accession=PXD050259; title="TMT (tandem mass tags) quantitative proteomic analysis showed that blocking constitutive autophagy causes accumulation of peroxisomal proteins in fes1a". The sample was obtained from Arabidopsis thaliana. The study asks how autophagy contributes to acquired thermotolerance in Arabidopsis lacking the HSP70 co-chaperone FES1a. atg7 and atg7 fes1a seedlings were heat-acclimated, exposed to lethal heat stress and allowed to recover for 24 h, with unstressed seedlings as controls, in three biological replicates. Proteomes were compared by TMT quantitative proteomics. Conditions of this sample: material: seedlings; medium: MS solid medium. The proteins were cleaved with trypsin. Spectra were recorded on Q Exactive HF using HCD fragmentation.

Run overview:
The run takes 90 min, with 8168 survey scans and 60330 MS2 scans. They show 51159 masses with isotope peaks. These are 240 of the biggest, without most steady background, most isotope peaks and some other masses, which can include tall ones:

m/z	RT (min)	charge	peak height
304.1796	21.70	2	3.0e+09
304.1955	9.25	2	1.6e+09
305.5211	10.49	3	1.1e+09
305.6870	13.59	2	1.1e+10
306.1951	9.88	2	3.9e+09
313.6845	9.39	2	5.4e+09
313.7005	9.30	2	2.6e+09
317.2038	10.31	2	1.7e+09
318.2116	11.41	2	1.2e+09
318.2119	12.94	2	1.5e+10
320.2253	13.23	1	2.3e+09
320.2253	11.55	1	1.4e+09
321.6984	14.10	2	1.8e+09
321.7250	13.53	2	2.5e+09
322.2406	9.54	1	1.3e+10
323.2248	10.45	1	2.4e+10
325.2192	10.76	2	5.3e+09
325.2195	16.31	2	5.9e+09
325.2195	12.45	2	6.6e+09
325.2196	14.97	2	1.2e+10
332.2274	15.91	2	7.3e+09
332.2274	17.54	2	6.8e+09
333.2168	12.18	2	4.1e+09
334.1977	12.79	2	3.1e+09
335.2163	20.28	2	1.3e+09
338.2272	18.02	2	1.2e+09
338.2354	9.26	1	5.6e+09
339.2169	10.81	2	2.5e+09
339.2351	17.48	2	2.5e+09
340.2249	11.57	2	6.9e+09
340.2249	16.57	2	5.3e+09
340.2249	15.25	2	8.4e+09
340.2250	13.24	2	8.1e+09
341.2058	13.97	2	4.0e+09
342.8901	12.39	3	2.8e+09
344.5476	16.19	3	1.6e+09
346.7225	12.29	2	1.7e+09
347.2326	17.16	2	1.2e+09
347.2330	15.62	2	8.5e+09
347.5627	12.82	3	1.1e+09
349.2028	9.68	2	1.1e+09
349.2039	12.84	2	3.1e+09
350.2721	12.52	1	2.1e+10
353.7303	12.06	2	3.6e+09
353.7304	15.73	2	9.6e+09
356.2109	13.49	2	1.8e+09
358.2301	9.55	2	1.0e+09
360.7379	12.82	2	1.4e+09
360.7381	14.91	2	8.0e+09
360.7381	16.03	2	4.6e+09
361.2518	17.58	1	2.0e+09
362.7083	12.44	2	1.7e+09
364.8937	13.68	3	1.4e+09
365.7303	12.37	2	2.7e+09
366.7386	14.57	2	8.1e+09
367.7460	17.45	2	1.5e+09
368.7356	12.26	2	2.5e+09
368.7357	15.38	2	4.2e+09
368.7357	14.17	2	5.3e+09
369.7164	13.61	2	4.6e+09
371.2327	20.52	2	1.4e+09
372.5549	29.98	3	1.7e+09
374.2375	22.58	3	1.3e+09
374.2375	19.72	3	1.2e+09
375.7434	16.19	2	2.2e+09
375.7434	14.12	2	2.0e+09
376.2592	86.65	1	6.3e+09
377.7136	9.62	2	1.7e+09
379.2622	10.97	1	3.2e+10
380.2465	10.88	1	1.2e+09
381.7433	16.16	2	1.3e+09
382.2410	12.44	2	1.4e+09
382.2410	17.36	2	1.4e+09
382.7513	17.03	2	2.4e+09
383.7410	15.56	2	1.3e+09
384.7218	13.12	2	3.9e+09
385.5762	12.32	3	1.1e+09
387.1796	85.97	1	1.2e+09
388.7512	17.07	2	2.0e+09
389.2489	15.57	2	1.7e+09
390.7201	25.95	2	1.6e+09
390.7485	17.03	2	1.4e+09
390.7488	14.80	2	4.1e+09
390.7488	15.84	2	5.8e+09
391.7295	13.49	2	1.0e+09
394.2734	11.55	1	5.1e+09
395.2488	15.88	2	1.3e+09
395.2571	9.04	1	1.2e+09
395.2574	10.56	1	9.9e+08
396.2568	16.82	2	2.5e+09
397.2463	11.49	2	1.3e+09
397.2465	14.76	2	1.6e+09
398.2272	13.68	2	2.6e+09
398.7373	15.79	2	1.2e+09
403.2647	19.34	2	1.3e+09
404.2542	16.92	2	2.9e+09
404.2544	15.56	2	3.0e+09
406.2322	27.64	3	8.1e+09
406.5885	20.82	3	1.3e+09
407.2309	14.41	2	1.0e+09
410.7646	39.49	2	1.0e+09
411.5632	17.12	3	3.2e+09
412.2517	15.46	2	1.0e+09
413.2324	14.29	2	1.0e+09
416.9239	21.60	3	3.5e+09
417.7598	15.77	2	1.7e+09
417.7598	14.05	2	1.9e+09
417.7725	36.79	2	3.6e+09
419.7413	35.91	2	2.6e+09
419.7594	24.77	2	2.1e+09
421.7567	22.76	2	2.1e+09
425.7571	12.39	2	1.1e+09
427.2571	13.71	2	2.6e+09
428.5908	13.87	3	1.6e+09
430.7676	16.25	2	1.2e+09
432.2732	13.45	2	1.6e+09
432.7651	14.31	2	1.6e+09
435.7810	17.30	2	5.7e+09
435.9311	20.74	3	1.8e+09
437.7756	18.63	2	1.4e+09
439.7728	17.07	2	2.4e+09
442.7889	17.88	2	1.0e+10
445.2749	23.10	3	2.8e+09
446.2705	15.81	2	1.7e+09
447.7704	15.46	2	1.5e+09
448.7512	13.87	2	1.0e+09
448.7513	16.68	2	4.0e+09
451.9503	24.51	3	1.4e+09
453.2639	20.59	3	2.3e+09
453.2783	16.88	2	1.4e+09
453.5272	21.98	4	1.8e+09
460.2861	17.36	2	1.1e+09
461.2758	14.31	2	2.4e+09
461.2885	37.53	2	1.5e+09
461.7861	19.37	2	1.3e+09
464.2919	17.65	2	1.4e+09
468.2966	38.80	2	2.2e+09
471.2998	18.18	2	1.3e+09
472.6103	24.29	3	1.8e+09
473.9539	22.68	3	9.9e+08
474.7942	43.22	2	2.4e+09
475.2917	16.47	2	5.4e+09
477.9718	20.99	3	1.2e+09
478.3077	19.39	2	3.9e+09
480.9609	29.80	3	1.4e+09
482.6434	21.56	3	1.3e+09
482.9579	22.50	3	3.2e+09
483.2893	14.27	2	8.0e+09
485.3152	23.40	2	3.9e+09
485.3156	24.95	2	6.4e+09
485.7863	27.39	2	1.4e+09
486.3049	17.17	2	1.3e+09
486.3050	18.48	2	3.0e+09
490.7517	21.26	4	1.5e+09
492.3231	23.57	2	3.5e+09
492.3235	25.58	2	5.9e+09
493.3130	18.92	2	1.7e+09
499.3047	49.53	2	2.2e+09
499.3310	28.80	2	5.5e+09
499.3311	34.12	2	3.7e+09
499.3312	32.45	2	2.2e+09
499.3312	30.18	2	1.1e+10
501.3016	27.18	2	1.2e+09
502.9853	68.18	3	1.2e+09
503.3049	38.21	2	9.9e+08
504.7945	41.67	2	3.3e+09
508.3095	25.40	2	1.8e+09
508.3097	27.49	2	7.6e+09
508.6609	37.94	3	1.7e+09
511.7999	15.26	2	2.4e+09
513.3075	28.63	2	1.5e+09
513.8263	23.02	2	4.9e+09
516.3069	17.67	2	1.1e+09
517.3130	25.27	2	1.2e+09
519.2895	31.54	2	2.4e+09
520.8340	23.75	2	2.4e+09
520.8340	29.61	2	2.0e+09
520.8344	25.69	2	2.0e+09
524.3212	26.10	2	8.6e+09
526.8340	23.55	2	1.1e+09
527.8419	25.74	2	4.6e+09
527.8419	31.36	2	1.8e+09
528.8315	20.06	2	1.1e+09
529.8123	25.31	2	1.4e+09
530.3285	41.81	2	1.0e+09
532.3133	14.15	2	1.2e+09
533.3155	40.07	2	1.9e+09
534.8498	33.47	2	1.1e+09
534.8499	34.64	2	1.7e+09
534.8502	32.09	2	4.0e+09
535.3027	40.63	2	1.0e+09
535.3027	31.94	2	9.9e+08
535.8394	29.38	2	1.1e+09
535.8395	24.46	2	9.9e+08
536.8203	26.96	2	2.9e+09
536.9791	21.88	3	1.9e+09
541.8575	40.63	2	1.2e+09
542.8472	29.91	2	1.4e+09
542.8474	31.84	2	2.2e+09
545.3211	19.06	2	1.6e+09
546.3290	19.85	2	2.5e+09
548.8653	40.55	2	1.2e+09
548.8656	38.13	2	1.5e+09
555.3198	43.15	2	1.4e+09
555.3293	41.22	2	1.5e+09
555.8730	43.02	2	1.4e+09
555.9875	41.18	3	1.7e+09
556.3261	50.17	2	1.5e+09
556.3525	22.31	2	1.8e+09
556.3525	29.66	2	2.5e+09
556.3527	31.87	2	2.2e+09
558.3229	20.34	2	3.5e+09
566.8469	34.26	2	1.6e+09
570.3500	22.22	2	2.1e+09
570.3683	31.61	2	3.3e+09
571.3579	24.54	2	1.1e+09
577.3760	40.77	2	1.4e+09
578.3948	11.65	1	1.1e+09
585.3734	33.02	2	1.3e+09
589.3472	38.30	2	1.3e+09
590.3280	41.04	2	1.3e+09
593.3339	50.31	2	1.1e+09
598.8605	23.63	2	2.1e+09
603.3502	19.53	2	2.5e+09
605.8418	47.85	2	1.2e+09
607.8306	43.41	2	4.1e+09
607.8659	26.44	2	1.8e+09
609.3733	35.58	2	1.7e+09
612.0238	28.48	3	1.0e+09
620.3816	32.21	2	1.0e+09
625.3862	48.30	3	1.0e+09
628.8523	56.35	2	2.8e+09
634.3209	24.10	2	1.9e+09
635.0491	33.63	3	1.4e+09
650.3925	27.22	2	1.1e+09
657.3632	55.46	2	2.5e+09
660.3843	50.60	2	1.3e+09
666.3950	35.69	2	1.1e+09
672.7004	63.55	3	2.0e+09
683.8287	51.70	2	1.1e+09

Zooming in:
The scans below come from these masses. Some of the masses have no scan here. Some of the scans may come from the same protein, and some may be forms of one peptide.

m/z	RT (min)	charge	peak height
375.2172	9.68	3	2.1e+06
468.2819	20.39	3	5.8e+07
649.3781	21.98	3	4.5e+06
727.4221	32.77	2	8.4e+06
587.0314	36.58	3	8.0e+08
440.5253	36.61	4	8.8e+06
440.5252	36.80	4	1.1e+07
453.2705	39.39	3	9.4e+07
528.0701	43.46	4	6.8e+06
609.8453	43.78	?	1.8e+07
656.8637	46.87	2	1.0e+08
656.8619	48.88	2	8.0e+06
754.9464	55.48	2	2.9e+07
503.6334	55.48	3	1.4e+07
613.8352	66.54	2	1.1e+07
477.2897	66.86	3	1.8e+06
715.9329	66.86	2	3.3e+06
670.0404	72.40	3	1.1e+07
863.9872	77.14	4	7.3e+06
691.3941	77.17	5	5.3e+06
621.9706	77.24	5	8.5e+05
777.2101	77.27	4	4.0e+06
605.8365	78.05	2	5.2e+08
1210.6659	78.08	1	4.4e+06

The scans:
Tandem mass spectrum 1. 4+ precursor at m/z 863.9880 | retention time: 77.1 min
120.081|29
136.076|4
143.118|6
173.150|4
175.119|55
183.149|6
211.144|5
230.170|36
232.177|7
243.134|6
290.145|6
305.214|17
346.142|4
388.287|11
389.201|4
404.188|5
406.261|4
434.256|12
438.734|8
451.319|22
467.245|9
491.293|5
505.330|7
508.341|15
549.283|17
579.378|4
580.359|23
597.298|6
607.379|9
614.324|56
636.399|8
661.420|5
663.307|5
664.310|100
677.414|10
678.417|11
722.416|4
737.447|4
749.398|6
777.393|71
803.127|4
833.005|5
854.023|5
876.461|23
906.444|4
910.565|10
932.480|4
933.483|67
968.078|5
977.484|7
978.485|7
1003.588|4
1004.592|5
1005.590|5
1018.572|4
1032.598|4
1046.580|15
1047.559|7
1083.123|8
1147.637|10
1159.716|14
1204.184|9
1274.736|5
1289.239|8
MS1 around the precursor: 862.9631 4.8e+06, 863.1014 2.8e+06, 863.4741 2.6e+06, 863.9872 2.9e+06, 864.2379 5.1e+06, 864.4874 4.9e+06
First choice: [TMTpro]-EDDIVGILETEDIK[TMTpro]DLK[TMTpro]PLNDR
Confidence: 99%
Source protein: 20 kDa chaperonin, chloroplastic (CPN20, O65282)
Labelled peaks: 664.310: b3, 777.393: b4, 933.483: b6, 614.324: y5, 175.119: y1, 876.461: b5, 580.359: y7++, 305.214: cleaved tag, 549.283: b2, 1159.716: y7, 434.256: b1, 910.565: y10++, 607.379: y10+++, 1204.184: y15++, 1083.123: y13++, 1289.239: y17++, 183.149: int(PL-CO), 243.134: int(LE), 290.145: y2, 597.298: y5-NH3, 749.398: a4, 404.188: y3, 211.144: int(PL), 661.420: int(DIK[TMTpro]), 1274.736: y8, 968.078: y11++, 854.023: y9++, 803.127: y15+++, 406.261: a1, 1032.598: y12++, 722.416: y13+++

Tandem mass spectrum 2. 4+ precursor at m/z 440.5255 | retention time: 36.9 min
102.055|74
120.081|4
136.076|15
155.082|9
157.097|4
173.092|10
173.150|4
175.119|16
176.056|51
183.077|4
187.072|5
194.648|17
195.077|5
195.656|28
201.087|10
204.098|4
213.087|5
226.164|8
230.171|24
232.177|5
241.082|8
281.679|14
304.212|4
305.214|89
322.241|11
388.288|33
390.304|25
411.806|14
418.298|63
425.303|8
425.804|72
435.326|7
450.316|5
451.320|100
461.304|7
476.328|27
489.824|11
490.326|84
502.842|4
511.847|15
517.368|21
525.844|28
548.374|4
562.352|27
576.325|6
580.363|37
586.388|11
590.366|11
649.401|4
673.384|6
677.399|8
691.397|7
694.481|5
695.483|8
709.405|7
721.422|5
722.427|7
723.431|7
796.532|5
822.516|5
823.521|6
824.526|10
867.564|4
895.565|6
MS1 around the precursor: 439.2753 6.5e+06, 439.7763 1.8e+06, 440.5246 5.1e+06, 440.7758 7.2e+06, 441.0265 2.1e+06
First choice: [TMTpro]-IK[TMTpro]EAEEK[TMTpro]
Confidence: 95%
Source protein: 20 kDa chaperonin, chloroplastic (CPN20, O65282)
Labelled peaks: 451.320: y1, 305.214: cleaved tag, 490.326: b3++, 102.055: Imm-E, 425.804: b2++, 418.298: b1, 580.363: y2, 525.844: b4++, 562.352: y2-H2O, 390.304: a1, 281.679: y2-H2O++, 590.366: b5++, 201.087: int(EA), 173.092: int(EA-CO), 226.164: y1++, 691.397: y3-H2O, 709.405: y3, 183.077: int(EA-H2O)

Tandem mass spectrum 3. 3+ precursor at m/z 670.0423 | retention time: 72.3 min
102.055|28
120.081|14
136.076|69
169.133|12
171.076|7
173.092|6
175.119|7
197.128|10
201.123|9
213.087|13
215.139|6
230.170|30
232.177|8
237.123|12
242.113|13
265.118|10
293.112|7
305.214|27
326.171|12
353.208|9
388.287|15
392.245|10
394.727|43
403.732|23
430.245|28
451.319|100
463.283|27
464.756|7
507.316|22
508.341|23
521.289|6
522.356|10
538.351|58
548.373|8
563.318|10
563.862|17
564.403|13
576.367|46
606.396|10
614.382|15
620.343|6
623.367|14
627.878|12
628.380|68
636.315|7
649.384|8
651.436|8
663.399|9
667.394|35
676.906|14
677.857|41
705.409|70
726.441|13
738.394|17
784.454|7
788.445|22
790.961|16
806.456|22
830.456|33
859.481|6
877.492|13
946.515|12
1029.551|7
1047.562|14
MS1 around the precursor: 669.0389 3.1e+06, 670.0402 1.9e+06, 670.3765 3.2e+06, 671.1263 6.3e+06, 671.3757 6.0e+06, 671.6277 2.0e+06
First choice: [TMTpro]-SALETASTLYESK[TMTpro]
Confidence: 99%
Source protein: DnaJ protein P58IPK homolog (P58IPK, Q9LYW9)
Labelled peaks: 451.319: y1, 705.409: b4, 136.076: Imm-Y, 538.351: y2, 576.367: b3, 667.394: y3, 830.456: y4, 102.055: Imm-E, 305.214: cleaved tag, 463.283: b2, 788.445: b5-H2O, 806.456: b5, 1047.562: b8-H2O, 877.492: b6, 946.515: b7-H2O, 392.245: b1, 265.118: int(YE-CO), 197.128: int(TL-H2O), 548.373: a3, 649.384: y3-H2O, 293.112: int(YE), 215.139: int(TL), 173.092: int(TA), 859.481: b6-H2O

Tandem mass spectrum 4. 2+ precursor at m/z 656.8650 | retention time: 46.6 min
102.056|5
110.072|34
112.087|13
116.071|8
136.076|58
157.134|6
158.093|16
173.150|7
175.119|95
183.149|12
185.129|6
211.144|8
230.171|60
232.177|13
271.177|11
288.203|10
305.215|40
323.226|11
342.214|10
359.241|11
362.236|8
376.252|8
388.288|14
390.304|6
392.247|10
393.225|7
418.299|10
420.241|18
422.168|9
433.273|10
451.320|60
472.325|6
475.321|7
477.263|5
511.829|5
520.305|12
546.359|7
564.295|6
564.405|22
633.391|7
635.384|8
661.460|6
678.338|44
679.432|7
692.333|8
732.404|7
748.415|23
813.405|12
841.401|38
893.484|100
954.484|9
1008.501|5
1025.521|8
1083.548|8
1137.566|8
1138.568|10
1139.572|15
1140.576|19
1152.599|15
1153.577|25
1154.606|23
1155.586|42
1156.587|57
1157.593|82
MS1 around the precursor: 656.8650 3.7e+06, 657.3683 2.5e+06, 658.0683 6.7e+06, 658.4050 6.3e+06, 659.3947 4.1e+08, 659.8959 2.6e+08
First choice: [TMTpro]-DGSNYIALR
Confidence: 99%
Source protein: 20 kDa chaperonin, chloroplastic (CPN20, O65282)
Labelled peaks: 893.484: y8, 175.119: y1, 136.076: Imm-Y, 678.338: b4, 305.215: cleaved tag, 841.401: b5, 420.241: b1, 158.093: y1-NH3, 112.087: Imm-R-NH3, 813.405: a5, 359.241: y3, 271.177: y2-NH3, 392.247: a1, 342.214: y3-NH3, 288.203: y2, 954.484: b6, 422.168: int(GSNY), 1025.521: b7, 635.384: y5, 732.404: y6-NH3, 472.325: y4, 564.295: b3, 1008.501: b7-NH3, 477.263: b2

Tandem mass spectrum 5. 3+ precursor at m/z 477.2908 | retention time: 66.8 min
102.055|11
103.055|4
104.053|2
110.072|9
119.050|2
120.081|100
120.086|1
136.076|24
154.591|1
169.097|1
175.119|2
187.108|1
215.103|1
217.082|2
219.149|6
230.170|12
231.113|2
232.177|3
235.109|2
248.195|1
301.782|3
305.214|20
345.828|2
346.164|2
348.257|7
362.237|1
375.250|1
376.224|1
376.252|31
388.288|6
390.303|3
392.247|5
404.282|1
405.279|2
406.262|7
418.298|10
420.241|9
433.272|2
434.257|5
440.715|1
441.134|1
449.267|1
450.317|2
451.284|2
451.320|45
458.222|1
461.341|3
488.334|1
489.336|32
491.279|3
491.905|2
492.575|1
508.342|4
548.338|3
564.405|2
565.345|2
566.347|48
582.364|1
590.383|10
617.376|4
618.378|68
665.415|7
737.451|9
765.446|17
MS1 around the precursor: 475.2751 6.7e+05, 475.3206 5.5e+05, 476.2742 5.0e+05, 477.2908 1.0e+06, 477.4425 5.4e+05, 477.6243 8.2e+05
First choice: [TMTpro]-ALEFVDK[TMTpro]
Confidence: 90%
Source protein: DnaJ protein P58IPK homolog (P58IPK, Q9LYW9)
Labelled peaks: 120.081: Imm-F, 618.378: b3, 566.347: y2, 451.320: y1, 489.336: b2, 376.252: b1, 305.214: cleaved tag, 765.446: b4, 102.055: Imm-E, 590.383: a3, 737.451: a4, 665.415: y3, 348.257: a1, 461.341: a2, 548.338: y2-H2O, 215.103: int(VD), 187.108: int(VD-CO)

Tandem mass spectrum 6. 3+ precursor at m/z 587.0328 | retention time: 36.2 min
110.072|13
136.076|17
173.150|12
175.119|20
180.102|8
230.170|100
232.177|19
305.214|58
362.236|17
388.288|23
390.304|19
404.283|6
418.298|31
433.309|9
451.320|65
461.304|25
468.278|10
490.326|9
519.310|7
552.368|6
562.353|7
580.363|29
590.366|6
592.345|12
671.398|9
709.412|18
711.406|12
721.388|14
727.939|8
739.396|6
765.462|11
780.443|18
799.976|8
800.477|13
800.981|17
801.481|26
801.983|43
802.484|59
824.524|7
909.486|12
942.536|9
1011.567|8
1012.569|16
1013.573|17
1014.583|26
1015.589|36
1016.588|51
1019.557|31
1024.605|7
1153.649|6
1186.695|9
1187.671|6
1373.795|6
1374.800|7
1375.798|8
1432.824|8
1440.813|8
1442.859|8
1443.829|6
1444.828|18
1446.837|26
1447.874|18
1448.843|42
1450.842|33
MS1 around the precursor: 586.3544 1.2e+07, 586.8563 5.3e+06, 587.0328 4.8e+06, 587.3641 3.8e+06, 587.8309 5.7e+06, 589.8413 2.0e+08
Same neutral mass as scan 2, at another charge. Shared peaks include that scan's b1, b3++, b5++, y1, y2 and y3.
First choice: [TMTpro]-IK[TMTpro]EAEEK[TMTpro]
Confidence: 95%
Source protein: 20 kDa chaperonin, chloroplastic (CPN20, O65282)
Labelled peaks: 451.320: y1, 305.214: cleaved tag, 418.298: b1, 580.363: y2, 390.304: a1, 709.412: y3, 780.443: y4, 909.486: y5, 433.309: y1-H2O, 671.398: y6++, 490.326: b3++, 562.353: y2-H2O, 590.366: b5++

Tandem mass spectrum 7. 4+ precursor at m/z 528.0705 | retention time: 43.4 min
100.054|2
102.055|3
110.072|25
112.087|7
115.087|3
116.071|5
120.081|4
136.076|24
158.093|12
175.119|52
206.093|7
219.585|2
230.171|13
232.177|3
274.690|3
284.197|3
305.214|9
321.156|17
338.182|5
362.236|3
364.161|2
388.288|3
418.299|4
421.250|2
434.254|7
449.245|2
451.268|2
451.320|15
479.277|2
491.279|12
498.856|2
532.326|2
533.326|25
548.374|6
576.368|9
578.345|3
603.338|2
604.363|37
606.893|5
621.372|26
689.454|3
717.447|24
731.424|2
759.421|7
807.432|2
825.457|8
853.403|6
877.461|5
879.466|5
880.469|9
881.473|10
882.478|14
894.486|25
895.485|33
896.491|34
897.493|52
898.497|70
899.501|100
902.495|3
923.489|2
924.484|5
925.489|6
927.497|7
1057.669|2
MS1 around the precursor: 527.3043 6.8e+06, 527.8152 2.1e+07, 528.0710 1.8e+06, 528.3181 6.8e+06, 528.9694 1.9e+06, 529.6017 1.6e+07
First choice: [TMTpro]-LDPEHSELK[TMTpro]K[TMTpro] selected as M+1
Confidence: 85%
Source protein: DnaJ protein P58IPK homolog (P58IPK, Q9LYW9)
Labelled peaks: 533.326: b2, 110.072: Imm-H, 451.320: y1, 305.214: cleaved tag, 759.421: b4, 606.893: y5++, 418.299: b1, 102.055: Imm-E, 731.424: a4, 498.856: y3++

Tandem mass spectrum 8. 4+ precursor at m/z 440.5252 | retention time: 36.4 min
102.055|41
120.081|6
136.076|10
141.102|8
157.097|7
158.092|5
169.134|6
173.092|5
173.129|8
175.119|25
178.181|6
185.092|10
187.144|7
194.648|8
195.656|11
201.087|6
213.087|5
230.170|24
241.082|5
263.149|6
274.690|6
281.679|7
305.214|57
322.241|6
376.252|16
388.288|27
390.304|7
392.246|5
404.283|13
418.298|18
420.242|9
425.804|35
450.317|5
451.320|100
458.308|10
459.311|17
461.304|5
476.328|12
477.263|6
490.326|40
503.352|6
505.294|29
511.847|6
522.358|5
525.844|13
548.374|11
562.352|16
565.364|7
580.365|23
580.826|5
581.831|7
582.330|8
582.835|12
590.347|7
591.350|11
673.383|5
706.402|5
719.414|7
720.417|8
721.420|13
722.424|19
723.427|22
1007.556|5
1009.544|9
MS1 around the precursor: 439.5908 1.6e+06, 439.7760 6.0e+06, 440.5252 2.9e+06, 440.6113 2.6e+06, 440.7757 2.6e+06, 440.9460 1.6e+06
The same precursor as scan 2. Shared peaks include that scan's b1, b2++, b3++, b4++, y1 and y2.
First choice: [TMTpro]-IK[TMTpro]EAEEK[TMTpro]
Confidence: 95%
Source protein: 20 kDa chaperonin, chloroplastic (CPN20, O65282)
Labelled peaks: 451.320: y1, 305.214: cleaved tag, 102.055: Imm-E, 490.326: b3++, 425.804: b2++, 580.365: y2, 418.298: b1, 562.352: y2-H2O, 525.844: b4++, 390.304: a1, 281.679: y2-H2O++

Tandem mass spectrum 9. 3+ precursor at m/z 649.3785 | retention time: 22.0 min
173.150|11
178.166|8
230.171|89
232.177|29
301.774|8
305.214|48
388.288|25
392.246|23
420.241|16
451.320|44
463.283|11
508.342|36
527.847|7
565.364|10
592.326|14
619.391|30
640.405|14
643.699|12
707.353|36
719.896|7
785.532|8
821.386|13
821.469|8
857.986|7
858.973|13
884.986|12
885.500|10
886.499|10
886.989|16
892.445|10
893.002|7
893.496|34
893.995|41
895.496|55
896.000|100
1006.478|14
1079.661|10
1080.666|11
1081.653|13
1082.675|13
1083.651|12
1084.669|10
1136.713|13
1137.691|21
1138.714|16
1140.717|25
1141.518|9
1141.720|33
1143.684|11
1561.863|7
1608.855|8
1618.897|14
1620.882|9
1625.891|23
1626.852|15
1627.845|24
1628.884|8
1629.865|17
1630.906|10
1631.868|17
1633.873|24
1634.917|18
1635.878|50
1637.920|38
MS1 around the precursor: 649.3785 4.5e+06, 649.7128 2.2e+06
First choice: [TMTpro]-SAEDNANK[TMTpro]GK[TMTpro]
Confidence: 99%
Source protein: DnaJ protein P58IPK homolog (P58IPK, Q9LYW9)
Labelled peaks: 305.214: cleaved tag, 451.320: y1, 707.353: b4, 508.342: y2, 392.246: b1, 592.326: b3, 1006.478: b7, 821.386: b5, 643.699: precursor-NH3+++, 463.283: b2, 892.445: b6, 719.896: b8++, 527.847: y4++

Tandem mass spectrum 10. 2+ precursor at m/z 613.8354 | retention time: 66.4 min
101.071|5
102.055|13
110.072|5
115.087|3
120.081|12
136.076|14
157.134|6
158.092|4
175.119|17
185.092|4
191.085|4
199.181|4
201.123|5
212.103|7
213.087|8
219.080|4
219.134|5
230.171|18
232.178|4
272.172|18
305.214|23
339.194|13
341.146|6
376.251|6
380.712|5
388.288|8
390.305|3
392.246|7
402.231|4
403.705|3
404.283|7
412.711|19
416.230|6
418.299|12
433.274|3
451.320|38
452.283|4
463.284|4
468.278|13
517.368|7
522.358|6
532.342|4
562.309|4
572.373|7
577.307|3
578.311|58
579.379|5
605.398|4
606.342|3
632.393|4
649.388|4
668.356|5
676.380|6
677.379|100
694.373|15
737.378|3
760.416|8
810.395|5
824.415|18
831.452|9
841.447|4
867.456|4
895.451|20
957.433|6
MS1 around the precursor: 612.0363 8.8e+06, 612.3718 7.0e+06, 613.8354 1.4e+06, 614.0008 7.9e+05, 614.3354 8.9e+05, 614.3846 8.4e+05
First choice: [TMTpro]-ASDVM[Oxidation]AILS
Confidence: 99%
Source protein: 20 kDa chaperonin, chloroplastic (CPN20, O65282)
Labelled peaks: 677.379: b4, 578.311: b3, 305.214: cleaved tag, 895.451: b6, 824.415: b5, 831.452: b6-CH4SO, 760.416: b5-CH4SO, 376.251: b1, 201.123: y2-H2O, 219.134: y2, 649.388: a4, 463.284: b2, 867.456: a6

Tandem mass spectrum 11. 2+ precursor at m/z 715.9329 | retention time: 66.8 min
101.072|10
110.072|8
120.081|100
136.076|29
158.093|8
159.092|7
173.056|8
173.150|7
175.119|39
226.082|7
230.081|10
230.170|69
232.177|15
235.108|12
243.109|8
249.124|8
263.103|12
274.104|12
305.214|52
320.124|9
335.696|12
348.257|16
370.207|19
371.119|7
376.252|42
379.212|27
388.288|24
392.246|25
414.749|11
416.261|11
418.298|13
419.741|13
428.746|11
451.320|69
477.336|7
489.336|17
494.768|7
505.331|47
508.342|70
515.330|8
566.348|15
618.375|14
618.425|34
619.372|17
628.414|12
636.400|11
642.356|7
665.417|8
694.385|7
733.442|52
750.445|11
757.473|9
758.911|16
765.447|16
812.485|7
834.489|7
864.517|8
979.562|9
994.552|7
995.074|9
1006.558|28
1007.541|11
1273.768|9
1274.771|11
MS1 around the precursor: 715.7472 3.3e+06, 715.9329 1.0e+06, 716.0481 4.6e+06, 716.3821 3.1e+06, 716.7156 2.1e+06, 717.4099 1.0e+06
First choice: [TMTpro]-ALEFVDK[TMTpro] selected as M+1
Confidence: 99%
Source protein: DnaJ protein P58IPK homolog (P58IPK, Q9LYW9)
Labelled peaks: 120.081: Imm-F, 451.320: y1, 305.214: cleaved tag, 376.252: b1, 489.336: b2, 348.257: a1, 765.447: b4, 566.348: y2, 618.375: b3, 665.417: y3, 864.517: b5, 812.485: y4

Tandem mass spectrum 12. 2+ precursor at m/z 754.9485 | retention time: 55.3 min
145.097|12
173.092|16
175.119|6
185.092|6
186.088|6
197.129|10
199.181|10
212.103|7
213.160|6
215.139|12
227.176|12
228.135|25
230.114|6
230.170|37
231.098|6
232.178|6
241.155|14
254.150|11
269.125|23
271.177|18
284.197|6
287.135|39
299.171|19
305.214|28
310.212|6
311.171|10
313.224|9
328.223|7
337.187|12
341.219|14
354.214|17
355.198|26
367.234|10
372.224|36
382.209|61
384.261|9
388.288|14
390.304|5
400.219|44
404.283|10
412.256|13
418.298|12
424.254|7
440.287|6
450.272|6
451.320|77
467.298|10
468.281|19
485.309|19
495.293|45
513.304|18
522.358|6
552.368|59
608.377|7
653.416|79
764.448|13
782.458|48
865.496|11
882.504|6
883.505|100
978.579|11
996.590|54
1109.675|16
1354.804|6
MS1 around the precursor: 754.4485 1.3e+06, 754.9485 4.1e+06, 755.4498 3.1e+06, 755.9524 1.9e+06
First choice: TAGGLLLTETTK[TMTpro]
Confidence: 99%
Source protein: 20 kDa chaperonin, chloroplastic (CPN20, O65282)
Labelled peaks: 883.505: y5, 653.416: y3, 451.320: y1, 382.209: b5-H2O, 552.368: y2, 996.590: y6, 782.458: y4, 495.293: b6-H2O, 400.219: b5, 287.135: b4, 372.224: a5, 305.214: cleaved tag, 228.135: int(GGL), 269.125: b4-H2O, 299.171: int(AGGL), 485.309: a6, 513.304: b6, 1109.675: y7, 173.092: b2, 341.219: int(GGLL), 764.448: y4-H2O, 215.139: int(LT), 227.176: int(LL), 145.097: a2, 978.579: y6-H2O, 865.496: y5-H2O, 197.129: int(LT-H2O), 199.181: int(LL-CO), 212.103: b3-H2O, 608.377: b7-H2O, 328.223: int(LLT), 284.197: int(GLL), 231.098: int(TE), 230.114: b3, 310.212: int(LLT-H2O), 186.088: int(AGG)

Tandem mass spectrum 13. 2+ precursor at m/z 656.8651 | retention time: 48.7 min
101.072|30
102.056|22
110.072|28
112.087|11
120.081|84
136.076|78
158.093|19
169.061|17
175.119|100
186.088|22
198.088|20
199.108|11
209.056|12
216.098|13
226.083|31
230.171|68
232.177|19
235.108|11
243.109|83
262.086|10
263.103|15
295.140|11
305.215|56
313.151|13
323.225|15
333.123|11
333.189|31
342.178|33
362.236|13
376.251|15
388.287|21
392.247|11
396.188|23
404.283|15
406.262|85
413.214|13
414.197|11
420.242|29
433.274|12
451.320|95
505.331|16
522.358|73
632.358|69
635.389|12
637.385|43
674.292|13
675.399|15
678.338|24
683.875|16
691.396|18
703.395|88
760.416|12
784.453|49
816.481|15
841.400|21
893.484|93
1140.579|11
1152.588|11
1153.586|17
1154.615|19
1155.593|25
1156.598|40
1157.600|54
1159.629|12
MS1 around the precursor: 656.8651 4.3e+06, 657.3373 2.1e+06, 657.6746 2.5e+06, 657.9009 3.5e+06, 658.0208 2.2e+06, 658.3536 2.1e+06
The same precursor as scan 4, but 2 min later. The peaks in common include that scan's b1, b4, b5, y1, y5 and y8.
First choice: [TMTpro]-DGSNYIALR
Confidence: 95%
Source protein: 20 kDa chaperonin, chloroplastic (CPN20, O65282)
Labelled peaks: 175.119: y1, 893.484: y8, 136.076: Imm-Y, 305.215: cleaved tag, 420.242: b1, 678.338: b4, 841.400: b5, 158.093: y1-NH3, 635.389: y5, 112.087: Imm-R-NH3, 392.247: a1

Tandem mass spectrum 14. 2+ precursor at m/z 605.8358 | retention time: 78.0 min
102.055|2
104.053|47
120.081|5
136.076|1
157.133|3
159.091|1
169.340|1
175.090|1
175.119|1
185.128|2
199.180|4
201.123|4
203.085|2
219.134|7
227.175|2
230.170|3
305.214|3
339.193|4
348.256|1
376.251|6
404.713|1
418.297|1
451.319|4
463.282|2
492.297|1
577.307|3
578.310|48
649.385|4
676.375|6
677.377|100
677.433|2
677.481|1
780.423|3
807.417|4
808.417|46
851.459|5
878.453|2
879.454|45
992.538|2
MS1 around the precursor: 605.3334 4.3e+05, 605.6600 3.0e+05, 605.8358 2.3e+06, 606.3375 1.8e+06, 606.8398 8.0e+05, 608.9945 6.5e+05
Against scan 10, this peptide measures about 16.00 Da lighter. Recurring here: that scan's b1, b2, b3, b4 and y2. Moved by the same mass: scan 10's b5 to 808.417, b6 to 879.454.
First choice: [TMTpro]-ASDVMAILS
Confidence: 99%
Source protein: 20 kDa chaperonin, chloroplastic (CPN20, O65282)
Labelled peaks: 677.377: b4, 578.310: b3, 104.053: Imm-M, 808.417: b5, 879.454: b6, 219.134: y2, 376.251: b1, 851.459: a6, 201.123: y2-H2O, 199.180: int(IL-CO), 649.385: a4, 780.423: a5, 305.214: cleaved tag, 157.133: int(AI-CO), 227.175: int(IL), 463.282: b2, 992.538: b7, 185.128: int(AI), 203.085: int(MA), 348.256: a1, 175.090: int(MA-CO)

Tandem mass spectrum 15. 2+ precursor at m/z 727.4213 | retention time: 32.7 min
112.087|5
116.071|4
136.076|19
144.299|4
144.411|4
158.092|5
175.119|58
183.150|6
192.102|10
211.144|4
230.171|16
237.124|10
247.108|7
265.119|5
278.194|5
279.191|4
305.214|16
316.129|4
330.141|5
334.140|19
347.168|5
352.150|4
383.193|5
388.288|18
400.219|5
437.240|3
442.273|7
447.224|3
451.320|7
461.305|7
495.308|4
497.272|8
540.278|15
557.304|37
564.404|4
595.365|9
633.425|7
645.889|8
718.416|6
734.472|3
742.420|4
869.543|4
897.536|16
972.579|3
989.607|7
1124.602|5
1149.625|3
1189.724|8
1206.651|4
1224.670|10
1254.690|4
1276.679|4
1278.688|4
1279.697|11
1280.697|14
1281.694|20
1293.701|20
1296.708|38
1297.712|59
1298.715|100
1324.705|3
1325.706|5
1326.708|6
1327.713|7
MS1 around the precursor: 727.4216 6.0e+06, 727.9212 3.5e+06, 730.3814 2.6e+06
First choice: YTSIK[TMTpro]PLGDR
Confidence: 99%
Source protein: 20 kDa chaperonin, chloroplastic (CPN20, O65282)
Labelled peaks: 175.119: y1, 557.304: y5, 334.140: b3-H2O, 136.076: Imm-Y, 897.536: b5, 305.214: cleaved tag, 540.278: y5-NH3, 237.124: a2, 595.365: y8++, 645.889: y9++, 1189.724: y8, 247.108: b2-H2O, 989.607: y6, 633.425: int(SIK[TMTpro]), 718.416: precursor-H2O++, 112.087: Imm-R-NH3, 158.092: y1-NH3, 347.168: y3, 383.193: int(PLGD), 265.119: b2, 330.141: y3-NH3, 869.543: a5, 352.150: b3, 495.308: y6++, 734.472: int(TSIK[TMTpro]), 447.224: b4-H2O, 972.579: y6-NH3

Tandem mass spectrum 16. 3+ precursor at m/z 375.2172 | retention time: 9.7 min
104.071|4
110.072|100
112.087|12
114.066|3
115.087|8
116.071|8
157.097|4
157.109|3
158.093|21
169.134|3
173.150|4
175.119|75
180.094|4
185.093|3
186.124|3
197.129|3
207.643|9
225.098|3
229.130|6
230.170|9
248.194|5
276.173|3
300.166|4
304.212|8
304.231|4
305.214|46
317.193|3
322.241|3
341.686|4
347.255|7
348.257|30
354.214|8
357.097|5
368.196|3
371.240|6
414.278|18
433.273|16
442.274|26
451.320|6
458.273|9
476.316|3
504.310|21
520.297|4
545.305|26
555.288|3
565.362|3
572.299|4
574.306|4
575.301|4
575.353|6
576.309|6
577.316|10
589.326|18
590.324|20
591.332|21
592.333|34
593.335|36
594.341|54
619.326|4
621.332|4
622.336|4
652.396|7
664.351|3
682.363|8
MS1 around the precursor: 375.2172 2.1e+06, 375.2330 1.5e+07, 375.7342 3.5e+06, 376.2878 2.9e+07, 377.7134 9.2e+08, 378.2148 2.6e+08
First choice: [TMTpro]-HHSSPVR
Confidence: 90%
Source protein: LEC14B homolog (T4I9.10, Q9ZT99)
Labelled peaks: 110.072: Imm-H, 175.119: y1, 305.214: cleaved tag, 545.305: y5, 442.274: b1, 158.093: y1-NH3, 414.278: a1, 112.087: Imm-R-NH3, 458.273: y4, 682.363: y6, 354.214: y3-NH3, 371.240: y3, 341.686: y6++, 664.351: y6-H2O, 186.124: y3++, 157.109: y1-H2O, 368.196: b4-H2O++

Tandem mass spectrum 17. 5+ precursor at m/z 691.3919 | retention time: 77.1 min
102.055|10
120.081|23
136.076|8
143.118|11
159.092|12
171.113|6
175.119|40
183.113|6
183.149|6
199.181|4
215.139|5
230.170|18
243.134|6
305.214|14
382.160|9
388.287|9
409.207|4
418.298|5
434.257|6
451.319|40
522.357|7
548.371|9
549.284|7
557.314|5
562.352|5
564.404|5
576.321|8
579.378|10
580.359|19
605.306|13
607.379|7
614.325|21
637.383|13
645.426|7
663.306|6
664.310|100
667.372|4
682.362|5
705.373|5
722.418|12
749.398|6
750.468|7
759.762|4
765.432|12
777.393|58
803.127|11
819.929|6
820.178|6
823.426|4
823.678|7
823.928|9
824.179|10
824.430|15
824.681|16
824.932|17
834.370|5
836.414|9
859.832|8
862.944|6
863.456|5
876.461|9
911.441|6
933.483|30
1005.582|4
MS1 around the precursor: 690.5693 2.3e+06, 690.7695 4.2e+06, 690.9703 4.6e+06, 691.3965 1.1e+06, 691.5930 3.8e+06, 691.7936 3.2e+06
Same neutral mass as scan 1, in a different charge state and at about the same time. The peaks in common include that scan's b5, b6, y1, y5, y7++, y10+++, y13+++ and y15+++.
First choice: [TMTpro]-EDDIVGILETEDIK[TMTpro]DLK[TMTpro]PLNDR
Confidence: 99%
Source protein: 20 kDa chaperonin, chloroplastic (CPN20, O65282)
Labelled peaks: 664.310: b3, 777.393: b4, 175.119: y1, 933.483: b6, 614.325: y5, 580.359: y7++, 305.214: cleaved tag, 765.432: y14+++, 722.418: y13+++, 803.127: y15+++, 143.118: int(GI-CO), 102.055: Imm-E, 876.461: b5, 859.832: y17+++, 549.284: b2, 607.379: y10+++, 243.134: int(LE), 171.113: int(GI), 749.398: a4, 434.257: b1, 215.139: int(LE-CO)

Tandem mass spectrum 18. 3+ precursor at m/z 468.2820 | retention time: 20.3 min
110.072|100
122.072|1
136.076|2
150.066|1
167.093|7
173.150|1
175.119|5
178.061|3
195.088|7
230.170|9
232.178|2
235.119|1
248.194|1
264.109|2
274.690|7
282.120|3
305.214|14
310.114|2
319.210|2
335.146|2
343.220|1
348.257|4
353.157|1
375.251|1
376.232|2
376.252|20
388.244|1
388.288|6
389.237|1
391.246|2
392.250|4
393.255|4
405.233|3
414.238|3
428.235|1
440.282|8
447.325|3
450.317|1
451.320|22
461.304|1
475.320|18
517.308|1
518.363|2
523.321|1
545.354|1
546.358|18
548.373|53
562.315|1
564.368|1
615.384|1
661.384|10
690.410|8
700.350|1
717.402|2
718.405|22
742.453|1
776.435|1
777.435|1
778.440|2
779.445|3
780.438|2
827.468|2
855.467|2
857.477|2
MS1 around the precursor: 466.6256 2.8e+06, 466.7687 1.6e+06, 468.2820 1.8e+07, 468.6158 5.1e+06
First choice: [TMTpro]-AVAN[Deamidated]GHPK[TMTpro]
Confidence: 99%
Source protein: At1g13730 (At1g13730, Q9LMX6)
Labelled peaks: 110.072: Imm-H, 548.373: y2, 451.320: y1, 718.405: b5, 376.252: b1, 546.358: b3, 475.320: b2, 305.214: cleaved tag, 661.384: b4, 690.410: a5, 274.690: y2++, 167.093: int(GH-CO), 195.088: int(GH), 348.257: a1, 447.325: a2, 857.477: y5, 827.468: a6, 855.467: b6, 518.363: a3, 310.114: int(N[Deamidated]GH), 235.119: int(HP), 742.453: y4, 343.220: y3++, 428.235: b6++

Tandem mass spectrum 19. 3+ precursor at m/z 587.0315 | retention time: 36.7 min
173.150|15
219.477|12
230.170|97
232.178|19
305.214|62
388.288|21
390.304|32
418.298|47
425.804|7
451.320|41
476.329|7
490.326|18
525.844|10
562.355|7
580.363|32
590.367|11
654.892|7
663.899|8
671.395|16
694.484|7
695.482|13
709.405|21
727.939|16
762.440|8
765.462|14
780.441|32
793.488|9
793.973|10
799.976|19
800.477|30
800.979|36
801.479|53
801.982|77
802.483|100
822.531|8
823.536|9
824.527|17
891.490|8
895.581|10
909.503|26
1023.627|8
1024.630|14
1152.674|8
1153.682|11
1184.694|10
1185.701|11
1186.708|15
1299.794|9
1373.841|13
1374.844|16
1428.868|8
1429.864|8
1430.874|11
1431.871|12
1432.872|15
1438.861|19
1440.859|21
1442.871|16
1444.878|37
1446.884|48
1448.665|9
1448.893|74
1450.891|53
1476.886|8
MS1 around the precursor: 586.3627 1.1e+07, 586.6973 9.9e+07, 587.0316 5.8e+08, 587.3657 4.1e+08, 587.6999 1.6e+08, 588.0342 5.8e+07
The same neutral mass as scan 2, in a different charge state and at about the same time. Shared peaks include scan 2's b1, b2++, b3++, b4++, b5++, y1, y2 and y3.
First choice: [TMTpro]-IK[TMTpro]EAEEK[TMTpro]
Confidence: 95%
Lower-ranked matches: [TMTpro]-LEK[TMTpro]AEEK[TMTpro] - 5%
Source protein: 20 kDa chaperonin, chloroplastic (CPN20, O65282)
Labelled peaks (first sequence): 305.214: cleaved tag, 418.298: b1, 451.320: y1, 580.363: y2, 390.304: a1, 780.441: y4, 709.405: y3, 490.326: b3++, 671.395: y6++, 590.367: b5++, 525.844: b4++, 654.892: b6++, 425.804: b2++, 562.355: y2-H2O

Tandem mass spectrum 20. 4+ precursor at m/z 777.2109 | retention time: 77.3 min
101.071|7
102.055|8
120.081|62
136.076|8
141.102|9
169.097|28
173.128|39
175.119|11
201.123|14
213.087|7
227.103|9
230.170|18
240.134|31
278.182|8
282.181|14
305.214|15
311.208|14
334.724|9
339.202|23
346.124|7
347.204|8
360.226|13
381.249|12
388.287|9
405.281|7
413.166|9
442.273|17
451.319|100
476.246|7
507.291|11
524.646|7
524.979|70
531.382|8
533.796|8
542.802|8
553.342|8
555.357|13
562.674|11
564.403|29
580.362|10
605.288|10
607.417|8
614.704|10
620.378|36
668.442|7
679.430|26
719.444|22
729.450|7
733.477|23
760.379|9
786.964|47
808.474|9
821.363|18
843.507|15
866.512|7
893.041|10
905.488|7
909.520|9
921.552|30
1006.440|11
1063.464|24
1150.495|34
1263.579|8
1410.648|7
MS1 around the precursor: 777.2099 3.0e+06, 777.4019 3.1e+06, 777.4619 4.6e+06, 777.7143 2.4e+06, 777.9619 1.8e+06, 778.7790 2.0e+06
First choice: [TMTpro]-HLILK[TMTpro]EDDIVGILETEDIK[TMTpro]
Confidence: 99%
Source protein: 20 kDa chaperonin, chloroplastic (CPN20, O65282)
Labelled peaks: 451.319: y1, 524.979: b8+++, 786.964: b8++, 921.552: b11++, 564.403: y2, 679.430: y3, 442.273: b1, 843.507: b9++, 305.214: cleaved tag, 555.357: b2, 562.674: b9+++, 614.704: b11+++, 893.041: b10++, 909.520: y5, 808.474: y4, 334.724: b3++, 607.417: b5++, 278.182: b2++, 102.055: Imm-E, 729.450: b7++, 346.124: int(TED), 668.442: b3, 405.281: b5+++

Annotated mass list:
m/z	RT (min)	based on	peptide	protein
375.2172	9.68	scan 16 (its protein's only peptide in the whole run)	[TMTpro]-HHSSPVR	T4I9.10 (rests on one peptide)
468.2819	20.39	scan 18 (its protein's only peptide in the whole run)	[TMTpro]-AVAN[Deamidated]GHPK[TMTpro]	At1g13730 (Q9LMX6) (rests on one peptide)
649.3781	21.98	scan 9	[TMTpro]-SAEDNANK[TMTpro]GK[TMTpro]	P58IPK
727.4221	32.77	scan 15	YTSIK[TMTpro]PLGDR	CPN20
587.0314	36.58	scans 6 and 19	[TMTpro]-IK[TMTpro]EAEEK[TMTpro]	CPN20
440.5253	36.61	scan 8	[TMTpro]-IK[TMTpro]EAEEK[TMTpro]	CPN20
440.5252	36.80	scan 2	[TMTpro]-IK[TMTpro]EAEEK[TMTpro]	CPN20
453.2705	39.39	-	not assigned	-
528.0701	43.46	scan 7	[TMTpro]-LDPEHSELK[TMTpro]K[TMTpro] selected as M+1	P58IPK
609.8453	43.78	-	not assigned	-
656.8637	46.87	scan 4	[TMTpro]-DGSNYIALR	CPN20
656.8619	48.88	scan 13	[TMTpro]-DGSNYIALR	CPN20
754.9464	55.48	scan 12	TAGGLLLTETTK[TMTpro]	CPN20
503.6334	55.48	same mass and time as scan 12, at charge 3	TAGGLLLTETTK[TMTpro]	CPN20
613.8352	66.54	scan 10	[TMTpro]-ASDVM[Oxidation]AILS	CPN20
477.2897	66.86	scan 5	[TMTpro]-ALEFVDK[TMTpro]	P58IPK
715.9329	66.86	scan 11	[TMTpro]-ALEFVDK[TMTpro] selected as M+1	P58IPK
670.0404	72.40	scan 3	[TMTpro]-SALETASTLYESK[TMTpro]	P58IPK
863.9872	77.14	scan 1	[TMTpro]-EDDIVGILETEDIK[TMTpro]DLK[TMTpro]PLNDR	CPN20
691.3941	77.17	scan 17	[TMTpro]-EDDIVGILETEDIK[TMTpro]DLK[TMTpro]PLNDR	CPN20
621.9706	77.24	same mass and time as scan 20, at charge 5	[TMTpro]-HLILK[TMTpro]EDDIVGILETEDIK[TMTpro]	CPN20
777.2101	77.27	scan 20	[TMTpro]-HLILK[TMTpro]EDDIVGILETEDIK[TMTpro]	CPN20
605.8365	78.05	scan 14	[TMTpro]-ASDVMAILS	CPN20
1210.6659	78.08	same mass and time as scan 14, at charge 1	[TMTpro]-ASDVMAILS	CPN20

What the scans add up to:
- Scans 1, 2, 4, 6, 8, 10, 12, 13, 14, 15, 17, 19 and 20: 7 peptides of 20 kDa chaperonin, chloroplastic (CPN20, O65282). These scans cover residues 59-68, 73-79, 140-166, 178-189 and 236-253 of its 253 residues.
- Scans 3, 5, 7, 9 and 11: 4 peptides of DnaJ protein P58IPK homolog (P58IPK, Q9LYW9). These scans cover residues 132-144, 149-155, 228-237 and 251-260 of its 482 residues.